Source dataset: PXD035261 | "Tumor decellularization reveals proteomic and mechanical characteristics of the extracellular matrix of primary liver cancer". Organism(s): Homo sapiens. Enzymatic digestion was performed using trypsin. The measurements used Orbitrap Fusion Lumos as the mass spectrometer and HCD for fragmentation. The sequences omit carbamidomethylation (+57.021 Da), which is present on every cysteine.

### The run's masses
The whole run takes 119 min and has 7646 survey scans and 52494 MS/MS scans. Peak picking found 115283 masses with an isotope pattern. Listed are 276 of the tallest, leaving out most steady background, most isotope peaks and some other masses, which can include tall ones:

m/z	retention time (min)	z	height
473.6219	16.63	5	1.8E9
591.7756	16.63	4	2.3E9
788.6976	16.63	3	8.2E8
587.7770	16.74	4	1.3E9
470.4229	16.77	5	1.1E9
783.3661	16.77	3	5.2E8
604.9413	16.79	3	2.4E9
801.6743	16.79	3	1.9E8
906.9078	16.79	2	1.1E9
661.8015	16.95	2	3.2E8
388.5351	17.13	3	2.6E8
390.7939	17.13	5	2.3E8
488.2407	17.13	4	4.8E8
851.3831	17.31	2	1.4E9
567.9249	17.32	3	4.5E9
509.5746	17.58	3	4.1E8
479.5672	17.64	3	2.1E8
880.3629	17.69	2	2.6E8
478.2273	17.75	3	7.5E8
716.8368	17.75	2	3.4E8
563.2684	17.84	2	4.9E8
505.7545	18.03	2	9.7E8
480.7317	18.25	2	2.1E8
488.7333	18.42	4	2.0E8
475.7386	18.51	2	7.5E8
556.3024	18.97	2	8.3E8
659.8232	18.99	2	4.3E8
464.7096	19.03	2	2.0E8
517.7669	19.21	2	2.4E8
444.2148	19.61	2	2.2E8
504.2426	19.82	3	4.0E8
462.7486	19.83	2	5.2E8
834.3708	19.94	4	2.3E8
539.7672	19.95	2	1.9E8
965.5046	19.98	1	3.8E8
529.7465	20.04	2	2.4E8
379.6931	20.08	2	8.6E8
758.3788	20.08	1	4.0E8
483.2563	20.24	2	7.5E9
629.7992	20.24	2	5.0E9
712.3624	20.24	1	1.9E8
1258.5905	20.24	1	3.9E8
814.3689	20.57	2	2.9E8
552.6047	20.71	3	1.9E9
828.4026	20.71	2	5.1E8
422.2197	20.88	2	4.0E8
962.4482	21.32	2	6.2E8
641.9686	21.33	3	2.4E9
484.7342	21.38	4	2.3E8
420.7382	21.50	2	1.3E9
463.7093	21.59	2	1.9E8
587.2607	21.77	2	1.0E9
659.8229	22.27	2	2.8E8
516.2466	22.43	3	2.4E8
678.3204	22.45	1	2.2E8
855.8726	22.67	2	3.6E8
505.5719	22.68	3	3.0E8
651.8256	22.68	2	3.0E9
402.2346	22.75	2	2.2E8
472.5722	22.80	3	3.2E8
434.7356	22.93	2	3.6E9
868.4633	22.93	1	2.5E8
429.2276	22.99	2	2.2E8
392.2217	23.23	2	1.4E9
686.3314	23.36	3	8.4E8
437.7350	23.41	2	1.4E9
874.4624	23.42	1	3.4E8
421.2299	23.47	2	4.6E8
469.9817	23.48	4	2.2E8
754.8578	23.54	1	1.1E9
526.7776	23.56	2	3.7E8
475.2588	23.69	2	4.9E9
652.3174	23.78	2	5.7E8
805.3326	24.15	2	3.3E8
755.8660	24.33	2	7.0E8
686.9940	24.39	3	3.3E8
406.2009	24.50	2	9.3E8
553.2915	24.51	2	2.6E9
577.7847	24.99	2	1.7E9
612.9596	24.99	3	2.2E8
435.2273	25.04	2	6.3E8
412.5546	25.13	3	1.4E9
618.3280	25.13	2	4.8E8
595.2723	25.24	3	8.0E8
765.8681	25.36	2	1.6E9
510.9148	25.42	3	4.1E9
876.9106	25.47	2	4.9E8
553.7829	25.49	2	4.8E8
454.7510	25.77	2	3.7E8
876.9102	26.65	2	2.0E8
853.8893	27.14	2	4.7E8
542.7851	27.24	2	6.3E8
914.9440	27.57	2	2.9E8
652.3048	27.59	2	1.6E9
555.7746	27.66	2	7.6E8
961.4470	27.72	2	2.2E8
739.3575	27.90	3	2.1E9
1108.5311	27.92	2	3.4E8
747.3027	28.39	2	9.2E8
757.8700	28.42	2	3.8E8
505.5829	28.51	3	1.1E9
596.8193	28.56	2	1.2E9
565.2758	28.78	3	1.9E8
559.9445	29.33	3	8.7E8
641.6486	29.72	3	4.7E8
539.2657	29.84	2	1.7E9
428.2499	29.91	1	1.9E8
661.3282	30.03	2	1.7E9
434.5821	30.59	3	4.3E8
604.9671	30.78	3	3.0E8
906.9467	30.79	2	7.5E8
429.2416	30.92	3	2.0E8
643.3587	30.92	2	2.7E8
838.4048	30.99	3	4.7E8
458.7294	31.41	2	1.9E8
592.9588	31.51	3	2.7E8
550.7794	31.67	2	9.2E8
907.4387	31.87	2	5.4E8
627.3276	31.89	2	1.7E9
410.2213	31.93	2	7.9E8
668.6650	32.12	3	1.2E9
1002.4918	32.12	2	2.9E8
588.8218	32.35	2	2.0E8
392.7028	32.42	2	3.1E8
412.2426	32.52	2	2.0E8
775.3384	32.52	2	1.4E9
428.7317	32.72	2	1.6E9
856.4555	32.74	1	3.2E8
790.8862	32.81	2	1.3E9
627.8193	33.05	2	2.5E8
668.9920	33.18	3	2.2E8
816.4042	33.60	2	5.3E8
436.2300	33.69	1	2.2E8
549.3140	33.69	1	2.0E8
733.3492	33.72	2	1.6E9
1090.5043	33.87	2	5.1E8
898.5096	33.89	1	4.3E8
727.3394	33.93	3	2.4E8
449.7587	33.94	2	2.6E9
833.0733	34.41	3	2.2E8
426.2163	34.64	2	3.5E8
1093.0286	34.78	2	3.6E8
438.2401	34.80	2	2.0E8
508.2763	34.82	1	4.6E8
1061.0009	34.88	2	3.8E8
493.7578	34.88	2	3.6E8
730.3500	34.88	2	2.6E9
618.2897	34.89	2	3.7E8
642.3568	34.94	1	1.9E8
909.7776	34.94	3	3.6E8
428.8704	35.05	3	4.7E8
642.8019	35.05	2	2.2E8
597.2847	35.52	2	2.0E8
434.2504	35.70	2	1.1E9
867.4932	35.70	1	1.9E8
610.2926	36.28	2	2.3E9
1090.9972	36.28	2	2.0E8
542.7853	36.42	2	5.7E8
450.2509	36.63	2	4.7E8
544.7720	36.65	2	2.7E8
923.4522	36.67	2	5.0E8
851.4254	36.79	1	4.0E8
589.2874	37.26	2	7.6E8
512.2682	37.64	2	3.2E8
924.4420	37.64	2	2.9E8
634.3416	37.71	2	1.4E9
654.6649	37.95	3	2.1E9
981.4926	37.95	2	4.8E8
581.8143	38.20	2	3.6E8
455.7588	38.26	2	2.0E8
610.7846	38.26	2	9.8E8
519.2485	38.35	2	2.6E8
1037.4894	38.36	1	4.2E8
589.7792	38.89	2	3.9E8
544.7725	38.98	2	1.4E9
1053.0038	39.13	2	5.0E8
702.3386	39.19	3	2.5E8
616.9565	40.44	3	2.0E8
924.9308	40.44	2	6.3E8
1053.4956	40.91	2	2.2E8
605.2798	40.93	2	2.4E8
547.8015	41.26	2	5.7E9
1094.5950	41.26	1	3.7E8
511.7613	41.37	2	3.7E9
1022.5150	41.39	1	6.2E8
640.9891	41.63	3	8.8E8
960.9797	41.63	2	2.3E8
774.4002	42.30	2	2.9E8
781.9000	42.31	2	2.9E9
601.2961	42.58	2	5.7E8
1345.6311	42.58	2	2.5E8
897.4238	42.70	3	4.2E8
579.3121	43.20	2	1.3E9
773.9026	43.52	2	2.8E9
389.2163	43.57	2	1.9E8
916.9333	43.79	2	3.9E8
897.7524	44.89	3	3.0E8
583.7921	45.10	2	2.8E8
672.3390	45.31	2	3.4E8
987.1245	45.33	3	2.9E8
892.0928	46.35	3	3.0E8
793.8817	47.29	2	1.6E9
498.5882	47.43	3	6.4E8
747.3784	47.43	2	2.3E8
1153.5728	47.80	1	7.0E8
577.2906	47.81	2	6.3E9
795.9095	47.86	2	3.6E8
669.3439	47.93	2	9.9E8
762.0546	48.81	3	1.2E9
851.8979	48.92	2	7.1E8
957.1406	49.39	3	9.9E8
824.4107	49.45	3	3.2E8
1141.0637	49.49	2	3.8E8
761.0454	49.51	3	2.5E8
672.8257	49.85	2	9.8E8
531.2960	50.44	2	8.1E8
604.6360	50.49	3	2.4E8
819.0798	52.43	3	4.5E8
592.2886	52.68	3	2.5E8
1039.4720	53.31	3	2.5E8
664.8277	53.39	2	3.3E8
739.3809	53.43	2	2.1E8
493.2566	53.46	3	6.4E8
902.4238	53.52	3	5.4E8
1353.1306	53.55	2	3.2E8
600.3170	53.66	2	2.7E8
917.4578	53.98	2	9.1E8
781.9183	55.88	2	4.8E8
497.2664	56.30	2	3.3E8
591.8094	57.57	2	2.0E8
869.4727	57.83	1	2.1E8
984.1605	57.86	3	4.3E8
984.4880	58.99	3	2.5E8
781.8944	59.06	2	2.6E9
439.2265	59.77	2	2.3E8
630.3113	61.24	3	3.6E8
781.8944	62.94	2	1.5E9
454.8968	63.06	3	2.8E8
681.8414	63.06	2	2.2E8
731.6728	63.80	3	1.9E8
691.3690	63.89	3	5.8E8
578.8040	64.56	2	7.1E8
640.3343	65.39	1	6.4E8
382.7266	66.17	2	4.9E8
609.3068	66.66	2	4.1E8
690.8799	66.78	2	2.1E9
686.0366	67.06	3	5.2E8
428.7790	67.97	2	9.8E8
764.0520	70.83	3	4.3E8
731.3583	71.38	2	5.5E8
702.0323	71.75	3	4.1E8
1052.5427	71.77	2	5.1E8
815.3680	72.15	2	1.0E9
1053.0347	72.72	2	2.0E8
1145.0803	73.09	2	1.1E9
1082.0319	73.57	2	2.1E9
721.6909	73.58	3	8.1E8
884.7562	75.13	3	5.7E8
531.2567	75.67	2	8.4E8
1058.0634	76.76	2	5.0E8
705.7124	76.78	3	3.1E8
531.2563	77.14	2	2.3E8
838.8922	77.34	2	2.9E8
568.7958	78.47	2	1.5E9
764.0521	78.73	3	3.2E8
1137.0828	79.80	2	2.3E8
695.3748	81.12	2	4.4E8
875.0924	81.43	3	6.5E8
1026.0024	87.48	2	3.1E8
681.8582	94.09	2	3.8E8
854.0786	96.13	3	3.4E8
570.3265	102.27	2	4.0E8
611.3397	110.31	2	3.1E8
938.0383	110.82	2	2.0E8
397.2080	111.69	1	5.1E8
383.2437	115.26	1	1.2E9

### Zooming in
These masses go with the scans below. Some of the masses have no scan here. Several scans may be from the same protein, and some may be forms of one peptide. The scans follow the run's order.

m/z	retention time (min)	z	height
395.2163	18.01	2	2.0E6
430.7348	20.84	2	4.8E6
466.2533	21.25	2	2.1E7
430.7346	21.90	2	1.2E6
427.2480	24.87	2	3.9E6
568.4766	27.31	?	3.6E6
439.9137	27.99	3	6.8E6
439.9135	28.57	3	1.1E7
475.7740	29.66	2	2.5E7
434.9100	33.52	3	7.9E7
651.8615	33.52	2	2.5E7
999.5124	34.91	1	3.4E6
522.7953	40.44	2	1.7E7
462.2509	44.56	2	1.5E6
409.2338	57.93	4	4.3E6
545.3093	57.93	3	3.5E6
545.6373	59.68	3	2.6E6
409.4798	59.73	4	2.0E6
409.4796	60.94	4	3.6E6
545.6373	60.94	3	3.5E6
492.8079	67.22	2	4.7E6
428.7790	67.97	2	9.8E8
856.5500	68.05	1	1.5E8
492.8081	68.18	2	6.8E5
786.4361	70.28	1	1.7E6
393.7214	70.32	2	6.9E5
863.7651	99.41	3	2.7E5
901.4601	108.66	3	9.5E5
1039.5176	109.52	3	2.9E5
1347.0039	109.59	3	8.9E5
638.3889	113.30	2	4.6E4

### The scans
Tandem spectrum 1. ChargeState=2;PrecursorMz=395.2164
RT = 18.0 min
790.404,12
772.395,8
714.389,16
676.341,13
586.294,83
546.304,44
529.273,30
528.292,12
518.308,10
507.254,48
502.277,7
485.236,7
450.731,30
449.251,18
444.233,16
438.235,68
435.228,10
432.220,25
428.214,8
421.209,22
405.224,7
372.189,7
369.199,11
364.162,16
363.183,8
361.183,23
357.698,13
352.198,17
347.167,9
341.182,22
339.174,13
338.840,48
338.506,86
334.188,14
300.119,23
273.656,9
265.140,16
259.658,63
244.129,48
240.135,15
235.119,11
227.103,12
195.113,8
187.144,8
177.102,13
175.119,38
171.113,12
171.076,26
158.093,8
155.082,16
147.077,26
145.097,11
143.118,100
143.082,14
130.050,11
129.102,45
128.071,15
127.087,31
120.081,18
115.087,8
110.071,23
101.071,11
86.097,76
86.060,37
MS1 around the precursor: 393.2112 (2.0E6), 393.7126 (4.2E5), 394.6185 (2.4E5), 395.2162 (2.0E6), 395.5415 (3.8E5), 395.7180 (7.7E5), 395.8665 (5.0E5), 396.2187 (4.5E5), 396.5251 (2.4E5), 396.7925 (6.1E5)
Peptide matches:
* ITHPPPQ (0.95)
Protein: Inhibin beta E chain (INHBE, P58166)
Peak annotations: imm(L/I) (86.097), imm(Q) (101.071), imm(H) (110.071), y1-NH3 (130.050), y1 (147.077), a2 (187.144), y2-NH3 (227.103), y2 (244.129), b5 2+ (273.656), b3-H2O (334.188), y3 (341.182), b3 (352.198), y4-NH3 (421.209), y4 (438.235), b4 (449.251), a5 (518.308), b5-H2O (528.292), b5 (546.304), y6 (676.341)

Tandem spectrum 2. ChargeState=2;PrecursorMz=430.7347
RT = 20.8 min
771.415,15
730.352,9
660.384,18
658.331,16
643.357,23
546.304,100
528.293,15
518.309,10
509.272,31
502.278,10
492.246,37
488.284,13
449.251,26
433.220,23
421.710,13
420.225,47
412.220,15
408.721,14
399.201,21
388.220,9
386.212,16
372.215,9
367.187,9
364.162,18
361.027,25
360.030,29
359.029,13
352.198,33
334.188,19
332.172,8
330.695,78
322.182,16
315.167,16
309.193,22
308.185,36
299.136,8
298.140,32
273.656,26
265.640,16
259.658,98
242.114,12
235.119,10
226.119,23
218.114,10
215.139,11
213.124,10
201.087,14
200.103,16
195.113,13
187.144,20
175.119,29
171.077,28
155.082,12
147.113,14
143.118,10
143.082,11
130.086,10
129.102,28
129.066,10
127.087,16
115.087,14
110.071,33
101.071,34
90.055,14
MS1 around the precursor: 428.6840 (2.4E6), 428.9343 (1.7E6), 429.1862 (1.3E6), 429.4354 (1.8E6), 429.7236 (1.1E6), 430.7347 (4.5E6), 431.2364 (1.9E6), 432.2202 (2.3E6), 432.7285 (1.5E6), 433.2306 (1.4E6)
Relative to scan 1, the neutral mass is about 71.04 Da heavier. Recurring here: that scan's b3, b4, b5 and b5 2+. Shifted by that mass: scan 1's y1 to 218.114 (y2 here), y2 to 315.167 (y3 here), y3 to 412.220 (y4 here), y4 to 509.272 (y5 here).
Peptide matches:
* ITHPPPQA (0.99)
Protein: Inhibin beta E chain (INHBE, P58166)
Peak annotations: y1 (90.055), imm(Q) (101.071), imm(H) (110.071), a2 (187.144), y2-H2O (200.103), y2-NH3 (201.087), b2 (215.139), y2 (218.114), b5 2+ (273.656), y3-NH3 (298.140), y3 (315.167), b6 2+ (322.182), HPP internal (332.172), b3-H2O (334.188), b3 (352.198), b7 2+ (386.212), y4 (412.220), PPPQ internal (420.225), THPP internal (433.220), b4 (449.251), y5-NH3 (492.246), y5 (509.272), a5 (518.309), b5-H2O (528.293), b5 (546.304), b6 (643.357), y7-NH3 (730.352), b7 (771.415)

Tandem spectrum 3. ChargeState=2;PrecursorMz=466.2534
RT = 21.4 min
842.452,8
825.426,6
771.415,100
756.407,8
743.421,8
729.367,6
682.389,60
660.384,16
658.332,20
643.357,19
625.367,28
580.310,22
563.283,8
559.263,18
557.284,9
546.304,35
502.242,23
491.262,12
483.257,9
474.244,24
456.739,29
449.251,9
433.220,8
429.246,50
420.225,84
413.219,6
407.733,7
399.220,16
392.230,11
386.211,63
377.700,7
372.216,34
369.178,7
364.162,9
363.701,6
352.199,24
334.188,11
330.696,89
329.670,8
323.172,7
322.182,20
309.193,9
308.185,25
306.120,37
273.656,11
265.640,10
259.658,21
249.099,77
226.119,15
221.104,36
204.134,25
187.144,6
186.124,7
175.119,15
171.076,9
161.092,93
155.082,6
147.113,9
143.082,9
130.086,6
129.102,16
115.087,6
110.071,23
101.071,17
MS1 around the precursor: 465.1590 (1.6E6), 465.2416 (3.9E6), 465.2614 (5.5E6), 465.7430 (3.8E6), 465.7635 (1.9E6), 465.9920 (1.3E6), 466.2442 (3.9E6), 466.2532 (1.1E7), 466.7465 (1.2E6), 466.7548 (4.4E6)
Against scan 2, the neutral mass is about 71.04 Da heavier. Recurring here: that scan's b3, b4, b5, b5 2+, b6, b6 2+, b7 and b7 2+. Moved by the same mass: that scan's y1 to 161.092 (y2 here), y4 to 483.257 (y5 here), y5 to 580.310 (y6 here).
Peptide matches:
* ITHPPPQAA (0.98)
Protein: Inhibin beta E chain (INHBE, P58166)
Peak annotations: imm(Q) (101.071), imm(H) (110.071), y2-H2O (143.082), y2 (161.092), a2 (187.144), b5 2+ (273.656), b6 2+ (322.182), PPQ internal (323.172), b3-H2O (334.188), b3 (352.199), y4-NH3 (369.178), b7-NH3 2+ (377.700), b7 2+ (386.211), b8-NH3 2+ (413.219), PPPQ internal (420.225), THPP internal (433.220), b4 (449.251), y5 (483.257), PPPQA internal (491.262), b5 (546.304), y6-NH3 (563.283), y6 (580.310), b6 (643.357), a7 (743.421), b7 (771.415), b8-NH3 (825.426), b8 (842.452)

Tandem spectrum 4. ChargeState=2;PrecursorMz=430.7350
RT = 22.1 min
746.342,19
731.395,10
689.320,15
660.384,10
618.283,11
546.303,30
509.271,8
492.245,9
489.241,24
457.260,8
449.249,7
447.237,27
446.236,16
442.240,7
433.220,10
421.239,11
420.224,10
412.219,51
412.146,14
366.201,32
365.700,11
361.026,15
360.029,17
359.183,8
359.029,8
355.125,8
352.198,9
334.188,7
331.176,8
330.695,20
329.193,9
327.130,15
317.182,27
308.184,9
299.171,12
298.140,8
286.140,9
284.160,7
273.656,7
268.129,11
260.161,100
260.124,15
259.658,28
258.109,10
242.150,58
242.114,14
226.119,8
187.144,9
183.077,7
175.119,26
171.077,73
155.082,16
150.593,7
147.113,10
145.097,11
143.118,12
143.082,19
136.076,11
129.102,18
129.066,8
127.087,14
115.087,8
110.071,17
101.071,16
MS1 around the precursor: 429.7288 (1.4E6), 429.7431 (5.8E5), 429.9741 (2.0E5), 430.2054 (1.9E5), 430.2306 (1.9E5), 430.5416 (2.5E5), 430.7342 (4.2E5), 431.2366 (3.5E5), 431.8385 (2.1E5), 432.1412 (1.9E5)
Peptide matches:
* ITHPPPQA (0.30)
* other (0.70)
Protein: Inhibin beta E chain (INHBE, P58166), if the peptide is right
Peak annotations: imm(Q) (101.071), imm(H) (110.071), a2 (187.144), b5 2+ (273.656), y3-NH3 (298.140), b3-H2O (334.188), b3 (352.198), y4 (412.219), b4 (449.249), y5-NH3 (492.245), y5 (509.271), b5 (546.303)

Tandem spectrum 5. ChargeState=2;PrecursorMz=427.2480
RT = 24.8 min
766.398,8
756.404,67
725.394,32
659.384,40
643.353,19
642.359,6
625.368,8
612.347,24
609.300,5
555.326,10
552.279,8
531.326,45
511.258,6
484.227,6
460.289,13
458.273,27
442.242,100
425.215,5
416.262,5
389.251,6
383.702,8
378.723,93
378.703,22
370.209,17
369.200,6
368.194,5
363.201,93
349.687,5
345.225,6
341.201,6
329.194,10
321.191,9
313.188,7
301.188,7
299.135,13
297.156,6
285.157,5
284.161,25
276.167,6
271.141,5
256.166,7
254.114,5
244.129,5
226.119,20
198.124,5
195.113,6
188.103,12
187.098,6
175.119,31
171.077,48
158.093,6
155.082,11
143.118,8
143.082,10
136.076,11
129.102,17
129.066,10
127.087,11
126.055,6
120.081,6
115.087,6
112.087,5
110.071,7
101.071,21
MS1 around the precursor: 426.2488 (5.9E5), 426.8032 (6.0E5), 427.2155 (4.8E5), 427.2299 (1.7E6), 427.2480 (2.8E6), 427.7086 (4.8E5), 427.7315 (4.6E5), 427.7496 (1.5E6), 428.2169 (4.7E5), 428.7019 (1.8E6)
Peptide matches:
* PPQAALTR (0.99)
Protein: Inhibin beta E chain (INHBE, P58166)
Peak annotations: imm(Q) (101.071), imm(R-NH3) (112.087), y1-NH3 (158.093), y1 (175.119), b2 (195.113), AAL internal (256.166), QAA internal (271.141), y2 (276.167), PQA internal (297.156), y6-H2O 2+ (321.191), PQAA internal (368.194), y7-NH3 2+ (370.209), y7 2+ (378.723), y3 (389.251), y4 (460.289), y5 (531.326), y6-NH3 (642.359), y6 (659.384)

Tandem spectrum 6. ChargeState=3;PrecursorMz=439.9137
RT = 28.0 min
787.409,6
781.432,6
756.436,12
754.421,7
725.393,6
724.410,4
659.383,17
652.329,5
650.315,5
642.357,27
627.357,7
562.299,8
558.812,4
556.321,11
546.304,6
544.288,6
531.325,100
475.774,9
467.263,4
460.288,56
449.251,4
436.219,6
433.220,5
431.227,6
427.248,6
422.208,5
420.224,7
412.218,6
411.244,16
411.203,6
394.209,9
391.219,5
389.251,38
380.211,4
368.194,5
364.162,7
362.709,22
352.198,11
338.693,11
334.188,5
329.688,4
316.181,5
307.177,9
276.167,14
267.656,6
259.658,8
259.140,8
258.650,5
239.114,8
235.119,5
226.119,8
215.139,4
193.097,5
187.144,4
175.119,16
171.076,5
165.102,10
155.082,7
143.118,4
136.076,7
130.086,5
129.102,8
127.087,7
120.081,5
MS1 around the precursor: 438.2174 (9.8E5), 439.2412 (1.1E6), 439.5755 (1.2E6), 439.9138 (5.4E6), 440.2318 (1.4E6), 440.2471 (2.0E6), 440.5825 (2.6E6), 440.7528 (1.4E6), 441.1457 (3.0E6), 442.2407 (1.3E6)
Peptide matches:
* ITHP[+15.9949]PPQAALTR (0.35)
* ITHPP[+15.9949]PQAALTR (0.30)
* ITHPPP[+15.9949]QAALTR (0.05)
* other (0.30)
The site of the modification is ambiguous.
Protein: Inhibin beta E chain (INHBE, P58166), if the peptide is right
Peak annotations, taking the likeliest candidate: y1 (175.119), a2 (187.144), b2 (215.139), PQ internal (226.119), TH internal (239.114), y2-NH3 (259.140), y2 (276.167), b3-H2O (334.188), b3 (352.198), PQAA internal (368.194), y3 (389.251), b7 2+ (394.209), y8 2+ (427.248), P[+15.9949]PPQ internal (436.219), y4 (460.288), y5 (531.325), b5-H2O (544.288), b5 (562.299), y6-NH3 (642.357), y6 (659.383), y7 (756.436), b7 (787.409)

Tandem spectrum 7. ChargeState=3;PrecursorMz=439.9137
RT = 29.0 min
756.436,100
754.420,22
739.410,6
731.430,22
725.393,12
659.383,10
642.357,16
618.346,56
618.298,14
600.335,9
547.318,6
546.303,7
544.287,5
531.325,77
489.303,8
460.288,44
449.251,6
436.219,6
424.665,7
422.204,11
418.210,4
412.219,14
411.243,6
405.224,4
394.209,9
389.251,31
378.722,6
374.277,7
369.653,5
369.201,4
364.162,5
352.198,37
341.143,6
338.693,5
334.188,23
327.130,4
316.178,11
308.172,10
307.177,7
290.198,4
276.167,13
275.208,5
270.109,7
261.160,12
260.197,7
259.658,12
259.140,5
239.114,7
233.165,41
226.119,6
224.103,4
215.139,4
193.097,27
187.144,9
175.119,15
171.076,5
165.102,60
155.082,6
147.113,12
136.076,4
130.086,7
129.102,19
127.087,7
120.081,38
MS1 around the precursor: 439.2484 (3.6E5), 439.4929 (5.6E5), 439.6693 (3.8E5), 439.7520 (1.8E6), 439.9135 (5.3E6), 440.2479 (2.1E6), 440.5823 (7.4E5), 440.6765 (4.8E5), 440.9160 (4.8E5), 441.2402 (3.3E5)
Against scan 2, this peptide measures about 457.26 Da heavier. Shared peaks include scan 2's b2, b3 and b4.
Peptide matches:
* ITHPP[+15.9949]PQAALTR (0.60)
* ITHP[+15.9949]PPQAALTR (0.10)
* other (0.30)
The site of the modification is ambiguous.
Protein: Inhibin beta E chain (INHBE, P58166), if the peptide is right
Peak annotations, taking the likeliest candidate: y1 (175.119), a2 (187.144), b2 (215.139), PQ internal (226.119), TH internal (239.114), y2-NH3 (259.140), y2 (276.167), b3-H2O (334.188), b3 (352.198), y7 2+ (378.722), y3 (389.251), b7 2+ (394.209), PP[+15.9949]PQ internal (436.219), b4 (449.251), y4 (460.288), y5 (531.325), b5-H2O (544.287), y6-NH3 (642.357), y6 (659.383), y7-NH3 (739.410), y7 (756.436)

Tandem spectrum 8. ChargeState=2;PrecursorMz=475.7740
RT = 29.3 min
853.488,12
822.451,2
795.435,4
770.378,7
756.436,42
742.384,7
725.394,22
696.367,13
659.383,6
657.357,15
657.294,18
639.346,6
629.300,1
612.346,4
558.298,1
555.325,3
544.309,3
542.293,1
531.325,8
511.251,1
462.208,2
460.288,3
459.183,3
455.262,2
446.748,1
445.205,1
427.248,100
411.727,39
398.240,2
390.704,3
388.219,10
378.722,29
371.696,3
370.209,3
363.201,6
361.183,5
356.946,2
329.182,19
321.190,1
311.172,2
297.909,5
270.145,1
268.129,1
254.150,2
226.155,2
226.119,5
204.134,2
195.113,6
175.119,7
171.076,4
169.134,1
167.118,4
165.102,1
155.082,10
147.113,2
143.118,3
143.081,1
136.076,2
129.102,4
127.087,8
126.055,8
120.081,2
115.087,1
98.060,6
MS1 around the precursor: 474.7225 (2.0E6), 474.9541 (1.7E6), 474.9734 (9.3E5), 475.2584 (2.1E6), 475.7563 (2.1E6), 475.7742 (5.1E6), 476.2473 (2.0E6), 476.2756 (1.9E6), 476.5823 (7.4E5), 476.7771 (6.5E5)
Compared with scan 5, this peptide measures about 97.05 Da heavier. Recurring here: scan 5's b2, y1, y4, y5, y6 and y7 2+.
Peptide matches:
* PPPQAALTR (0.99)
Protein: Inhibin beta E chain (INHBE, P58166)
Peak annotations: AA-CO internal (115.087), AA internal (143.081), a2 (167.118), y1 (175.119), b2 (195.113), PQ internal (226.119), y6-H2O 2+ (321.190), y7-NH3 2+ (370.209), y7 2+ (378.722), y8 2+ (427.248), y4 (460.288), y5 (531.325), y6 (659.383), y7 (756.436), y8 (853.488)

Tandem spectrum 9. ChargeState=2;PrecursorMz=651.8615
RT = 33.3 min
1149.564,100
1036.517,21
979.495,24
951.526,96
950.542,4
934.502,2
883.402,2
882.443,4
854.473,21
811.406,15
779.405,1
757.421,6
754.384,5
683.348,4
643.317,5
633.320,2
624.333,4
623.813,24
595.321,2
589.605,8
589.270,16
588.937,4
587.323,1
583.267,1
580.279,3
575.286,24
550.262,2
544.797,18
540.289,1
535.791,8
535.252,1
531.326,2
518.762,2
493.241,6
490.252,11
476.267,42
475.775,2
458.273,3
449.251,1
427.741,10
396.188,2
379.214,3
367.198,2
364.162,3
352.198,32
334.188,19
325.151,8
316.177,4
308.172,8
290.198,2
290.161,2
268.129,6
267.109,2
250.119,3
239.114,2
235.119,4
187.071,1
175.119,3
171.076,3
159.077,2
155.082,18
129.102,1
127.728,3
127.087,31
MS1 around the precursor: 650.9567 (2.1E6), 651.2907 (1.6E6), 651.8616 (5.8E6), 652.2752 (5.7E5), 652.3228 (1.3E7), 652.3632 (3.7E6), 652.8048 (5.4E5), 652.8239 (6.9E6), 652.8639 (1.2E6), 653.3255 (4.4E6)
Relative to scan 3, this peptide measures about 371.22 Da heavier. Shared peaks include that scan's b3 and b4. Shifted by that mass: scan 3's y5 to 854.473 (y8 here), y6 to 951.526 (y9 here).
Peptide matches:
* ITHPPPQ[+0.9840]AALTR (0.98)
Protein: Inhibin beta E chain (INHBE, P58166)
Peak annotations: y1 (175.119), b3-H2O (334.188), b3 (352.198), y7 2+ (379.214), y8 2+ (427.741), b4 (449.251), y9 2+ (476.267), y5 (531.326), y10-H2O 2+ (535.791), y10 2+ (544.797), y11 2+ (595.321), b7-H2O (754.384), y7 (757.421), y8 (854.473), y9-NH3 (934.502), y9 (951.526)

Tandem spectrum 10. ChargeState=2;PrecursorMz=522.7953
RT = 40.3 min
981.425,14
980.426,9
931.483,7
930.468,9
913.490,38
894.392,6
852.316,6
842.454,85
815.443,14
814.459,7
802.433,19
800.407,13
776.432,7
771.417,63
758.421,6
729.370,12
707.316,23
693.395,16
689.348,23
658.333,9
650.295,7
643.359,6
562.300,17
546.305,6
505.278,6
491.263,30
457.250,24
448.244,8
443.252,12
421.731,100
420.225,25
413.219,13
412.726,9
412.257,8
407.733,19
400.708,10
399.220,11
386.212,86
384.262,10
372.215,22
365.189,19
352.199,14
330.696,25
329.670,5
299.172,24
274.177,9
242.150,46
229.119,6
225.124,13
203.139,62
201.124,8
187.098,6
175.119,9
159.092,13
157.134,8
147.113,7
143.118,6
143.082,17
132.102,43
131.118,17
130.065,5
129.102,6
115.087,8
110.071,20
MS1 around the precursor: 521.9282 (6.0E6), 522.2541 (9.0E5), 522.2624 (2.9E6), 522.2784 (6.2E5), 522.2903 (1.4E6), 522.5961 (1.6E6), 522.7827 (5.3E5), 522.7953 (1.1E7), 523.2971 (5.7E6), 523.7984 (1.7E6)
Relative to scan 3, this peptide measures about 113.08 Da heavier. Shared peaks include that scan's b3, b5, b6, b7, b7 2+ and b8. Moved by the same mass: that scan's y2 to 274.177 (y3 here), y6 to 693.395 (y7 here).
Peptide matches:
* ITHPPPQAAL (0.99)
Protein: Inhibin beta E chain (INHBE, P58166)
Peak annotations: imm(H) (110.071), AA-CO internal (115.087), y1 (132.102), AA internal (143.082), y2 (203.139), y3 (274.177), b3 (352.199), b7 2+ (386.212), b8-H2O 2+ (412.726), b8-NH3 2+ (413.219), PPPQ internal (420.225), b8 2+ (421.731), b9-H2O 2+ (448.244), b9 2+ (457.250), PPPQA internal (491.263), b5 (546.305), PPPQAA internal (562.300), b6 (643.359), y7 (693.395), b7 (771.417), a8 (814.459), b8 (842.454), b9 (913.490)

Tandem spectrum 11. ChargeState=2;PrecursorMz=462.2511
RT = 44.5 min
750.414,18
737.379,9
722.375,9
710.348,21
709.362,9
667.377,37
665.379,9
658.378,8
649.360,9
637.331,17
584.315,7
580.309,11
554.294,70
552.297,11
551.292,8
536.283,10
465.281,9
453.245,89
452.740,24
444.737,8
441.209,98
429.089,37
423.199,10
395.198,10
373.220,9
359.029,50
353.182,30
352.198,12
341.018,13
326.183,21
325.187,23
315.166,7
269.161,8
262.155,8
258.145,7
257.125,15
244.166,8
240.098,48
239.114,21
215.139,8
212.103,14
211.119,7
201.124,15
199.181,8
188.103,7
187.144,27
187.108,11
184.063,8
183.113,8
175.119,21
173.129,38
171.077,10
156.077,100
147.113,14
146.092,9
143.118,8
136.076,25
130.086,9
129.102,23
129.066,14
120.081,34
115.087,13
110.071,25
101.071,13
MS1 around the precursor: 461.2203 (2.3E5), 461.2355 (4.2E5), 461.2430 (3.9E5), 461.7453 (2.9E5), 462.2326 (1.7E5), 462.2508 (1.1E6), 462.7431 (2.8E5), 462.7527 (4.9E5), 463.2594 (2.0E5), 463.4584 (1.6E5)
Peptide matches:
* QQILDGLH (0.99)
Protein: Inhibin beta E chain (INHBE, P58166)
Peak annotations: a1 (101.071), imm(H) (110.071), y1 (156.077), y4-H2O 2+ (212.103), b2-H2O (239.114), b2-NH3 (240.098), b2 (257.125), y2 (269.161), y6-H2O 2+ (325.187), y3 (326.183), b3-H2O (352.198), b3-NH3 (353.182), y4-H2O (423.199), y4 (441.209), p-H2O 2+ (453.245), b4-H2O (465.281), y5-H2O (536.283), y5 (554.294), b5-H2O (580.309), b6-H2O (637.331), y6 (667.377), b7-H2O (750.414)

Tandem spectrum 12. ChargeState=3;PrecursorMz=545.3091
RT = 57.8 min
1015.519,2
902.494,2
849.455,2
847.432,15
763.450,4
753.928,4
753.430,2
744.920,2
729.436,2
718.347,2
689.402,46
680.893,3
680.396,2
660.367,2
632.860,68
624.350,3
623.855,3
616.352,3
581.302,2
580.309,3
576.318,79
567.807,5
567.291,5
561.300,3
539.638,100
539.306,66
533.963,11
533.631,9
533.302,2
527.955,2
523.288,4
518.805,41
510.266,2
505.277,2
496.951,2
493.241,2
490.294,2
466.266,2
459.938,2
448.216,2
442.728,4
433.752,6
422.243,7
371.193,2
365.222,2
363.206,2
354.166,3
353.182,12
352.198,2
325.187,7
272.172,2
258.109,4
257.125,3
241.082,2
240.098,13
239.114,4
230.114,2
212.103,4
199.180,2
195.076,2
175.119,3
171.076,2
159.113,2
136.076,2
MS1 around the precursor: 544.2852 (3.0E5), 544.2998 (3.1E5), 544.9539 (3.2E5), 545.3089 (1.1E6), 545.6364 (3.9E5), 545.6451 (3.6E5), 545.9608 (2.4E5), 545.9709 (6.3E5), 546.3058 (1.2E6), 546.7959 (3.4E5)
Peptide matches:
* QQILDGLHLTSRPR (0.99)
Protein: Inhibin beta E chain (INHBE, P58166)
Peak annotations: y1 (175.119), b2-H2O (239.114), b2-NH3 (240.098), b2 (257.125), y2 (272.172), b3-H2O (352.198), b3-NH3 (353.182), y6 2+ (365.222), y11 3+ (422.243), y7 2+ (433.752), y12 3+ (459.938), b4-NH3 (466.266), y8 2+ (490.294), y9 2+ (518.805), p-H2O 3+ (539.306), p-NH3 3+ (539.638), y10-NH3 2+ (567.807), y10 2+ (576.318), b5-H2O (580.309), y5 (616.352), y11-H2O 2+ (623.855), y11-NH3 2+ (624.350), y11 2+ (632.860), y12-H2O 2+ (680.396), y12-NH3 2+ (680.893), y12 2+ (689.402), y6 (729.436), y13-NH3 2+ (744.920), y13 2+ (753.430)

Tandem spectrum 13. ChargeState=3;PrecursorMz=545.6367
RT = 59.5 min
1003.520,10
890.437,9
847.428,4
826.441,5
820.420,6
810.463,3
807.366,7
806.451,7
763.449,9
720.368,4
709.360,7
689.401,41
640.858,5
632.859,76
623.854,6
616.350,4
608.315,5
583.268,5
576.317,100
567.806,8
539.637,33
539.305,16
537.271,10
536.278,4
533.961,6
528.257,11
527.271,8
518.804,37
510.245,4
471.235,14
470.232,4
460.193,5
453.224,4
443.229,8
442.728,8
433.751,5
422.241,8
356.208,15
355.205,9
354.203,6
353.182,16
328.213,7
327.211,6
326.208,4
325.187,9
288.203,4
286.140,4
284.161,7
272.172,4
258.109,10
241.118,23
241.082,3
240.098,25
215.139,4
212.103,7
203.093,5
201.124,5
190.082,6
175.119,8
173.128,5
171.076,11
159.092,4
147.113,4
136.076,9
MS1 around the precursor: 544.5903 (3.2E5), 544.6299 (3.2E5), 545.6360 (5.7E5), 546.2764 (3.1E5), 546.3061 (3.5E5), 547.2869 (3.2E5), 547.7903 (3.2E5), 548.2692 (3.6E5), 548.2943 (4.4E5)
Compared with scan 12, this peptide measures about 0.98 Da heavier. Shared peaks include scan 12's y2, y5, y7 2+, y9 2+, y10 2+, y11 2+, y11 3+ and y12 2+. Moved by the same mass: scan 12's b2 to 258.109.
Peptide matches:
* Q[+0.9840]QILDGLHLTSRPR (0.90)
* QQ[+0.9840]ILDGLHLTSRPR (0.10)
The site of the modification is ambiguous.
Protein: Inhibin beta E chain (INHBE, P58166)
Peak annotations, taking the likeliest candidate: y1 (175.119), LT internal (215.139), b2-H2O (240.098), b2-NH3 (241.082), b2 (258.109), y2 (272.172), LDG internal (286.140), b3-H2O (353.182), y11 3+ (422.241), y7 2+ (433.751), y9 2+ (518.804), p-H2O 3+ (539.637), y10-NH3 2+ (567.806), y10 2+ (576.317), y5 (616.350), y11-H2O 2+ (623.854), y11 2+ (632.859), y12 2+ (689.401)

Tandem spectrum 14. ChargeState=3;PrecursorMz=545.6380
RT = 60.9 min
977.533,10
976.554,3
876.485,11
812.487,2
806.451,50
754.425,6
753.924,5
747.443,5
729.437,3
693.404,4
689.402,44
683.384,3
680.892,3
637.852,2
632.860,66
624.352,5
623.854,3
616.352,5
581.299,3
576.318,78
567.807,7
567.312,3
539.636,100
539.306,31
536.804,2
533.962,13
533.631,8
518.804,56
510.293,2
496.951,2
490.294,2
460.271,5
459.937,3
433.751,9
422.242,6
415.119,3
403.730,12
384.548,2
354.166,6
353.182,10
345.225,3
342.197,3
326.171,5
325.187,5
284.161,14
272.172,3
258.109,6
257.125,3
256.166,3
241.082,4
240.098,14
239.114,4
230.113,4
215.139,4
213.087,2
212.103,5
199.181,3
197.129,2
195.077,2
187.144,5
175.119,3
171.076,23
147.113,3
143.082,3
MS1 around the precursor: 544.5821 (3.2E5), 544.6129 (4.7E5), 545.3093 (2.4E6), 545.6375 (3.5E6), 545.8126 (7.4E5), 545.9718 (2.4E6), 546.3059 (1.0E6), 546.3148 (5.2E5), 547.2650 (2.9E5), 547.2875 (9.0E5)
The same precursor as scan 13. A modification may sit on another residue here, which would move the fragments between the two sites. Shared peaks include scan 13's y2, y5, y7 2+, y9 2+, y10 2+, y11 2+, y11 3+ and y12 2+.
Peptide matches:
* QQ[+0.9840]ILDGLHLTSRPR (0.85)
* Q[+0.9840]QILDGLHLTSRPR (0.10)
The site of the modification is ambiguous.
Protein: Inhibin beta E chain (INHBE, P58166)
Peak annotations, taking the likeliest candidate: y1 (175.119), LT-CO internal (187.144), LT-H2O internal (197.129), LT internal (215.139), a2 (230.113), b2-H2O (240.098), b2-NH3 (241.082), b2 (258.109), y2 (272.172), b3-H2O (353.182), b3-NH3 (354.166), y11 3+ (422.242), y7 2+ (433.751), y12 3+ (459.937), y8 2+ (490.294), y9-NH3 2+ (510.293), y9 2+ (518.804), p-H2O 3+ (539.636), y10-H2O 2+ (567.312), y10-NH3 2+ (567.807), y10 2+ (576.318), b5-H2O (581.299), y5 (616.352), y11-H2O 2+ (623.854), y11-NH3 2+ (624.352), y11 2+ (632.860), y12-NH3 2+ (680.892), y12 2+ (689.402), y6 (729.437), y13 2+ (753.924), y13 2+ isotope (754.425)

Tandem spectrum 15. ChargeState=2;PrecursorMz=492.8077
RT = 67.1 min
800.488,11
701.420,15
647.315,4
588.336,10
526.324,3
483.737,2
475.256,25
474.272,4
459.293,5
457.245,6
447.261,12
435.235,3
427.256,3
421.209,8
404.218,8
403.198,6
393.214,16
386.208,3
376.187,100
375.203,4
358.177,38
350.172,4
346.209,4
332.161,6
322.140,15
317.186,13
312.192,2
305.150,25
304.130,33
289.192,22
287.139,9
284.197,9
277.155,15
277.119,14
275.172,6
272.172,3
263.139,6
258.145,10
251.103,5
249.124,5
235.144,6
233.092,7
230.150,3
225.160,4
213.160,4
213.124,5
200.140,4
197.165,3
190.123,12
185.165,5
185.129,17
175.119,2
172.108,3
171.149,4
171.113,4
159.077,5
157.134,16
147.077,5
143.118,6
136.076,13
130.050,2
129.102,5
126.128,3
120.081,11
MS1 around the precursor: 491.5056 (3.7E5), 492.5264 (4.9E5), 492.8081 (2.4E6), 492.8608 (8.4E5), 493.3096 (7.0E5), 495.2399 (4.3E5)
Peptide matches:
* ALVLELAKQ (0.99)
Protein: Inhibin beta E chain (INHBE, P58166)
Peak annotations: y1-NH3 (130.050), y1 (147.077), a2 (157.134), b2 (185.129), y4 2+ (230.150), y2-NH3 (258.145), y2 (275.172), b3 (284.197), y3 (346.209), y4 (459.293), b5 (526.324), y5 (588.336), y6 (701.420), y7 (800.488)

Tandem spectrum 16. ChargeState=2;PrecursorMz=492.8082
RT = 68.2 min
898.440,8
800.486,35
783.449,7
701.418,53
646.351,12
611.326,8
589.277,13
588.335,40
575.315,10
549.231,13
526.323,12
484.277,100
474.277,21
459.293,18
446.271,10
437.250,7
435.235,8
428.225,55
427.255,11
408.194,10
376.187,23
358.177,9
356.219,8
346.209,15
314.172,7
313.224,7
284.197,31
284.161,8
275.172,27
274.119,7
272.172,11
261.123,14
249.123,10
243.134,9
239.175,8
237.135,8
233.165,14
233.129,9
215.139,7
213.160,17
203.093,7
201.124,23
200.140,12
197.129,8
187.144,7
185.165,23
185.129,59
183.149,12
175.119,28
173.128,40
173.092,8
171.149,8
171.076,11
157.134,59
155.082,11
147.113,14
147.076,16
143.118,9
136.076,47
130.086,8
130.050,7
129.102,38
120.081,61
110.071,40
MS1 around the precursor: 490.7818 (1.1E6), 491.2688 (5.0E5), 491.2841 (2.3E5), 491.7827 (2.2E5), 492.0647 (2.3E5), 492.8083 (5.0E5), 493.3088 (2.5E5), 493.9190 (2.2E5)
Same precursor as scan 15. Recurring here: that scan's b5, y1, y2, y3, y4, y5, y6 and y7.
Peptide matches:
* ALVLELAKQ (0.99)
Protein: Inhibin beta E chain (INHBE, P58166)
Peak annotations: y1-NH3 (130.050), y1 (147.076), a2 (157.134), b2 (185.129), y2 (275.172), b3 (284.197), LAK internal (313.224), ELA internal (314.172), y3 (346.209), LEL internal (356.219), LELA internal (427.255), y4 (459.293), b5 (526.323), y5 (588.335), y6 (701.418), y7 (800.486)

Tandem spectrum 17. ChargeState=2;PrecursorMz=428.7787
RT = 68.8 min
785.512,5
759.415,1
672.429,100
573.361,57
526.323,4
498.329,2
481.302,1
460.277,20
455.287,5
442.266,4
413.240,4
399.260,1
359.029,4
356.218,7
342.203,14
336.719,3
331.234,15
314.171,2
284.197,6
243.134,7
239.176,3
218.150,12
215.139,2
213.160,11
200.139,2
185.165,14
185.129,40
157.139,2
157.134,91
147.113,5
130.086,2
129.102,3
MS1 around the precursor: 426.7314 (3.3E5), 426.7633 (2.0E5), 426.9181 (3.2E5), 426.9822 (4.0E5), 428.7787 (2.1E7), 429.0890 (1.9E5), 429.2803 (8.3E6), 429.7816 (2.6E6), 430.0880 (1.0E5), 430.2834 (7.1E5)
Against scan 15, this peptide measures about 128.06 Da lighter. Recurring here: that scan's b2, b3 and b5. Shifted by that mass: scan 15's y2 to 147.113 (y1 here), y3 to 218.150 (y2 here), y4 to 331.234 (y3 here), y5 to 460.277 (y4 here), y6 to 573.361 (y5 here).
Peptide matches:
* ALVLELAK (0.99)
Protein: Inhibin beta E chain (INHBE, P58166)
Peak annotations: y1-H2O (129.102), y1-NH3 (130.086), y1 (147.113), a2 (157.134), b2 (185.129), LV-CO internal (185.165), y2-H2O (200.139), LV internal (213.160), LE-CO internal (215.139), y2 (218.150), LE internal (243.134), b3 (284.197), ELA internal (314.171), y3 (331.234), y6 2+ (336.719), VLE internal (342.203), LEL internal (356.218), y4-H2O (442.266), LVLE internal (455.287), y4 (460.277), a5 (498.329), b5 (526.323), y5 (573.361), y6 (672.429), y7 (785.512)

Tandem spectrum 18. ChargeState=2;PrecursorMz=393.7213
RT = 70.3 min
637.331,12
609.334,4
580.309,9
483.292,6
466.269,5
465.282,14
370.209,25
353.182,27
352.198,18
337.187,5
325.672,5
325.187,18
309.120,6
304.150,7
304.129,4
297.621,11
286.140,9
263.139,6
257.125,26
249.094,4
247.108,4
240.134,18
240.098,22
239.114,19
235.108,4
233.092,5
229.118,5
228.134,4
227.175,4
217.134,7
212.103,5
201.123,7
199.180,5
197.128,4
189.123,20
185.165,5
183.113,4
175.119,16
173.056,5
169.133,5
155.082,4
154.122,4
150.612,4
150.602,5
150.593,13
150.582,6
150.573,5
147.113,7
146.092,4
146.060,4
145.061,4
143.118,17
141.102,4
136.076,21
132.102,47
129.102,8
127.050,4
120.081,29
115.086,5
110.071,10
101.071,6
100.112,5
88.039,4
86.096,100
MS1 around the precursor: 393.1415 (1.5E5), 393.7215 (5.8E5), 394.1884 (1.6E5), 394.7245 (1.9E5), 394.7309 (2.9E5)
Compared with scan 11, the neutral mass is about 137.06 Da lighter. Shared peaks include scan 11's b2. Shifted by that mass: scan 11's y2 to 132.102 (y1 here), y3 to 189.123 (y2 here), y4 to 304.150 (y3 here).
Peptide matches:
* QQILDGL (0.98)
Protein: Inhibin beta E chain (INHBE, P58166)
Peak annotations: imm(L/I) (86.096), imm(D) (88.039), a1 (101.071), y1 (132.102), DG-CO internal (145.061), DG internal (173.056), y2 (189.123), IL-CO internal (199.180), LD-CO internal (201.123), IL internal (227.175), LD internal (229.118), b2-H2O (239.114), b2-NH3 (240.098), b2 (257.125), y3-H2O (286.140), y3 (304.150), b3-H2O (352.198), b3-NH3 (353.182), b3 (370.209), b4-H2O (465.282), b4-NH3 (466.269), b4 (483.292), b5-H2O (580.309), b6-H2O (637.331)

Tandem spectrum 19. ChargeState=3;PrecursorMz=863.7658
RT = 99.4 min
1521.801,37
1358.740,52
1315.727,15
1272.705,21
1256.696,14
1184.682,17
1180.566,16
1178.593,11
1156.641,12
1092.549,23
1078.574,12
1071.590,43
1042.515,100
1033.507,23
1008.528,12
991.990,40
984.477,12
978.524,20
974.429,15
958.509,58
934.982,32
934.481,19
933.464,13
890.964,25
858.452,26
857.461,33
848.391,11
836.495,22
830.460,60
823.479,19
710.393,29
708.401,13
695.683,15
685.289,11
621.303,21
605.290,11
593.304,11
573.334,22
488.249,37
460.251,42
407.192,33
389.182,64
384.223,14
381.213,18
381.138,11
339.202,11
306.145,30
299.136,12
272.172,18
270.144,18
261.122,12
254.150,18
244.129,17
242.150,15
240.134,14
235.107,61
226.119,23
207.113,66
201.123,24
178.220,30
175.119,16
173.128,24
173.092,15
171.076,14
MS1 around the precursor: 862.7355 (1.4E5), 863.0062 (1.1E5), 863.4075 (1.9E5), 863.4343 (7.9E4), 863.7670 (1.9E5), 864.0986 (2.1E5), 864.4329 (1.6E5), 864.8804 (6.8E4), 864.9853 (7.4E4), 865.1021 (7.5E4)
Peptide matches:
* SFATVTDSTSAYSSLLTFHLSTPR (0.99)
Protein: Inhibin beta E chain (INHBE, P58166)
Peak annotations: AT internal (173.092), TV-CO internal (173.128), y1 (175.119), TV internal (201.123), a2 (207.113), b2 (235.107), y2 (272.172), b3 (306.145), b4-H2O (389.182), b4 (407.192), y4 (460.251), b5-H2O (488.249), y5 (573.334), y6 (710.393), y7 (857.461), y16 2+ (890.964), y17 2+ (934.481), y17 2+ isotope (934.982), y8 (958.509), y18 2+ (991.990), y19-H2O 2+ (1033.507), y19 2+ (1042.515), y9 (1071.590), y10 (1184.682), y12 (1358.740), y13 (1521.801)

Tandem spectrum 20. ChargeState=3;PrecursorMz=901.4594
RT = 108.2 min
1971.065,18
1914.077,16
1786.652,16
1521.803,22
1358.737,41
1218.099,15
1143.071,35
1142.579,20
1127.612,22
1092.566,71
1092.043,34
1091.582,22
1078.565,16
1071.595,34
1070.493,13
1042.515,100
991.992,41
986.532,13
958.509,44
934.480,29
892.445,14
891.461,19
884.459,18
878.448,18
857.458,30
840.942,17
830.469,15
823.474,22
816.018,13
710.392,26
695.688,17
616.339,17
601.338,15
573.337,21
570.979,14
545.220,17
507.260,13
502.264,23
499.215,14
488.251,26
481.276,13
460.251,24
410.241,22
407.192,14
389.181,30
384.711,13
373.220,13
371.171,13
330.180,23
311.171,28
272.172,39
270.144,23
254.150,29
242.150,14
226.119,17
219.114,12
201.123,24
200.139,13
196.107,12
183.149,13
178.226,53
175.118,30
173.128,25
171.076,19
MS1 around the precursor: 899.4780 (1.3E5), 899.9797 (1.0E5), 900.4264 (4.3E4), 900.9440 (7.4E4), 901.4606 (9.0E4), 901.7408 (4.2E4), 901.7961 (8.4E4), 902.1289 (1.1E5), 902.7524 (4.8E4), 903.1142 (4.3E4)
Relative to scan 19, the neutral mass is about 113.08 Da heavier. Recurring here: that scan's y7, y8, y9, y12, y13, y17 2+, y18 2+ and y19 2+.
Peptide matches:
* ISFATVTDSTSAYSSLLTFHLSTPR (0.99)
Protein: Inhibin beta E chain (INHBE, P58166)
Peak annotations: a2 (173.128), y1 (175.118), b2 (201.123), FA internal (219.114), y2 (272.172), b3-H2O (330.180), y3 (373.220), SFAT internal (407.192), y4 (460.251), b5-H2O (502.264), y5 (573.337), b6-H2O (601.338), y6 (710.392), y7 (857.458), y17 2+ (934.480), y8 (958.509), y18 2+ (991.992), y19 2+ (1042.515), y9 (1071.595), y20 2+ (1092.043), y21 2+ (1142.579), y21 2+ isotope (1143.071), y12 (1358.737), y13 (1521.803)

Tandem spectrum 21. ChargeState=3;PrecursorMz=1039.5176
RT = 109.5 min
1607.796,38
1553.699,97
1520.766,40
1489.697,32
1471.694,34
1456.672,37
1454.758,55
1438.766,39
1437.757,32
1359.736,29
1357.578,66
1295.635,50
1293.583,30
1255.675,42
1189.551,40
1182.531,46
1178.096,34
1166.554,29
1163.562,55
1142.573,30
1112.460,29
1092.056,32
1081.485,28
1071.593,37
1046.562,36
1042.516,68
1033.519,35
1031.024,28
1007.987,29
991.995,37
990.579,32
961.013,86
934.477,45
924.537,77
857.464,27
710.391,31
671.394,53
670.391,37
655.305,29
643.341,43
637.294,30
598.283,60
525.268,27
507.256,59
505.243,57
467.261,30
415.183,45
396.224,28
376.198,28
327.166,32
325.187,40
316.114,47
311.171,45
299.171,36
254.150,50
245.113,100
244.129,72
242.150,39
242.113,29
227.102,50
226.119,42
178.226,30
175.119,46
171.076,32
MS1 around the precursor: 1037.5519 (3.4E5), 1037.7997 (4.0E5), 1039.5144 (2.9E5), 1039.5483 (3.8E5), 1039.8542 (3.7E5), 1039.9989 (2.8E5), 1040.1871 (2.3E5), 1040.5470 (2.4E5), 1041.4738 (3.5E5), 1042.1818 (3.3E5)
Compared with scan 20, the neutral mass is about 414.17 Da heavier. The peaks in common include that scan's y6, y7, y9, y17 2+, y18 2+, y19 2+, y20 2+ and y21 2+.
Peptide matches:
* GEEVISFATVTDSTSAYSSLLTFHLSTPR (0.90)
Protein: Inhibin beta E chain (INHBE, P58166)
Peak annotations: y1 (175.119), b3 (316.114), b4 (415.183), y6 (710.391), y7 (857.464), y17 2+ (934.477), y18 2+ (991.995), b10 (1033.519), y19 2+ (1042.516), y9 (1071.593), y20 2+ (1092.056), y21 2+ (1142.573), y22 2+ (1178.096)

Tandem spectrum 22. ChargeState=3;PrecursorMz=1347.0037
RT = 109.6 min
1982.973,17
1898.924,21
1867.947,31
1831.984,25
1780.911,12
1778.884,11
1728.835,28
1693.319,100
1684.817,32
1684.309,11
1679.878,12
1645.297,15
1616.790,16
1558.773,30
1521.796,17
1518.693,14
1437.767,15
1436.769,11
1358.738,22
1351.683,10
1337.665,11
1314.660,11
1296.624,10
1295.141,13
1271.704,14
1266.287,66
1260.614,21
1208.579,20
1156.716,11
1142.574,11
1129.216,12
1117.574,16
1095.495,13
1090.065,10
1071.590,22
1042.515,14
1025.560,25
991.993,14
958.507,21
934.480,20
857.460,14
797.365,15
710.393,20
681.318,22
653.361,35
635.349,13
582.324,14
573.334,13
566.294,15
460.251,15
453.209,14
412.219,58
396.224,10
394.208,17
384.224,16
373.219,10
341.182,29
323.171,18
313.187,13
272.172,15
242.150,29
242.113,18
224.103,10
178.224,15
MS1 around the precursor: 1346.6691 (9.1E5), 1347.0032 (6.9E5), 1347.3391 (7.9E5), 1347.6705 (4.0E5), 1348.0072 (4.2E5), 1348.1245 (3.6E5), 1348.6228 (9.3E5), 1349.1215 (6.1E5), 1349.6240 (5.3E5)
Peptide matches:
* LQPGSVAPGN[+0.9840]GEEVISFATVTDSTSAYSSLLTFHLSTPR picked at isotope +1 (0.90)
Protein: Inhibin beta E chain (INHBE, P58166)
Peak annotations: PGS-H2O internal (224.103), PGS internal (242.113), b2 (242.150), y2 (272.172), PGSV internal (341.182), y3 (373.219), b4 (396.224), PGSVA internal (412.219), y4 (460.251), y5 (573.334), b6 (582.324), b7-H2O (635.349), b7 (653.361), y6 (710.393), y7 (857.460), y17 2+ (934.480), y8 (958.507), y18 2+ (991.993), y19 2+ (1042.515), y9 (1071.590), y21 2+ (1142.574), y37 3+ (1266.287), y11 (1271.704), y24 2+ (1295.141), y25 2+ (1351.683), y12 (1358.738), y13 (1521.796), y29 2+ (1558.773), y15 (1679.878), y32-H2O 2+ (1684.309), y32-NH3 2+ (1684.817), y32 2+ (1693.319), y33 2+ (1728.835), y16 (1780.911), y17 (1867.947), y37 2+ (1898.924), y18 (1982.973)

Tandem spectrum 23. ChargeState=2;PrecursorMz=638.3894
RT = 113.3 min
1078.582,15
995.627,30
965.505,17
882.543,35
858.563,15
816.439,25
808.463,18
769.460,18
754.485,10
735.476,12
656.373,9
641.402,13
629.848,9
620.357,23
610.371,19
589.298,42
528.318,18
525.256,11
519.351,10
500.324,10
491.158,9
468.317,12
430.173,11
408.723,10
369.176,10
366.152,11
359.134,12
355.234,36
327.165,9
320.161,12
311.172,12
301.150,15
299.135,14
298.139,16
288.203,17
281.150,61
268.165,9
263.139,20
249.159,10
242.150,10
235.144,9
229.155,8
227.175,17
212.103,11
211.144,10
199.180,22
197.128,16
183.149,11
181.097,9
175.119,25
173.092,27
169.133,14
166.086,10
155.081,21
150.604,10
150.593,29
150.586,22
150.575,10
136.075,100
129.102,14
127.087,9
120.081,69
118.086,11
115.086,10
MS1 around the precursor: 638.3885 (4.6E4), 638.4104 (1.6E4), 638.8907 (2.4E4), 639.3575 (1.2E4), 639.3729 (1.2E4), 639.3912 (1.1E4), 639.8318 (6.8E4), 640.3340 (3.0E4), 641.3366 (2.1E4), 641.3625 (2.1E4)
Peptide matches:
* LLQLPLGFLYV (0.99)
Protein: N-acetylmuramoyl-L-alanine amidase (PGLYRP2, Q96PD5)
Peak annotations: y1 (118.086), imm(F) (120.081), imm(Y) (136.075), a2 (199.180), b2 (227.175), y2-H2O (263.139), PLG internal (268.165), y2 (281.150), b3 (355.234), b4 (468.317), PLGFL internal (528.318), b7 (735.476), y7 (808.463), b8 (882.543), b9 (995.627)

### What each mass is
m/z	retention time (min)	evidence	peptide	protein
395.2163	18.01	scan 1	ITHPPPQ	INHBE
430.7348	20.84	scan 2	ITHPPPQA	INHBE
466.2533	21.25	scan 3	ITHPPPQAA	INHBE
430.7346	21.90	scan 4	ITHPPPQA (only a guess)	INHBE, if the peptide is right
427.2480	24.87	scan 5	PPQAALTR	INHBE
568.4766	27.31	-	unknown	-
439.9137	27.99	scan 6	ITHP[+15.9949]PPQAALTR (only a guess)	INHBE, if the peptide is right
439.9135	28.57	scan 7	ITHPP[+15.9949]PQAALTR (uncertain)	INHBE, if the peptide is right
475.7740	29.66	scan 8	PPPQAALTR	INHBE
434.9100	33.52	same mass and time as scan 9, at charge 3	ITHPPPQ[+0.9840]AALTR	INHBE
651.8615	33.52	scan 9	ITHPPPQ[+0.9840]AALTR	INHBE
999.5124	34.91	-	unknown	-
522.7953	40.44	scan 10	ITHPPPQAAL	INHBE
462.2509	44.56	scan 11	QQILDGLH	INHBE
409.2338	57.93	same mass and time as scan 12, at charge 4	QQILDGLHLTSRPR	INHBE
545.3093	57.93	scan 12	QQILDGLHLTSRPR	INHBE
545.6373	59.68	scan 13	Q[+0.9840]QILDGLHLTSRPR (site uncertain)	INHBE
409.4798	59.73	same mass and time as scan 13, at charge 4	Q[+0.9840]QILDGLHLTSRPR (site uncertain)	INHBE
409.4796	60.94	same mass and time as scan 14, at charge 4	QQ[+0.9840]ILDGLHLTSRPR (site uncertain)	INHBE
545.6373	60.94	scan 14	QQ[+0.9840]ILDGLHLTSRPR (site uncertain)	INHBE
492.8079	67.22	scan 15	ALVLELAKQ	INHBE
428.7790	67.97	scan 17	ALVLELAK	INHBE
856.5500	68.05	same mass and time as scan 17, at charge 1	ALVLELAK	INHBE
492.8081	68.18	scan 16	ALVLELAKQ	INHBE
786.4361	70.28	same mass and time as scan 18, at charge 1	QQILDGL	INHBE
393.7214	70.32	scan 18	QQILDGL	INHBE
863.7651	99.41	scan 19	SFATVTDSTSAYSSLLTFHLSTPR	INHBE
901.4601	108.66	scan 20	ISFATVTDSTSAYSSLLTFHLSTPR	INHBE
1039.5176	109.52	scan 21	GEEVISFATVTDSTSAYSSLLTFHLSTPR	INHBE
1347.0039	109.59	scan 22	LQPGSVAPGN[+0.9840]GEEVISFATVTDSTSAYSSLLTFHLSTPR picked at isotope +1	INHBE
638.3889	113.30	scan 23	LLQLPLGFLYV	PGLYRP2

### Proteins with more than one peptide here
- Scans 1, 2, 3, 5, 8, 9, 10, 11, 12, 13, 14, 15, 16, 17, 18, 19, 20, 21 and 22: 16 peptides of Inhibin beta E chain (INHBE, P58166). These scans cover residues 41-74 and 79-117 of its 350 residues. Scans 4, 6 and 7 may belong here too.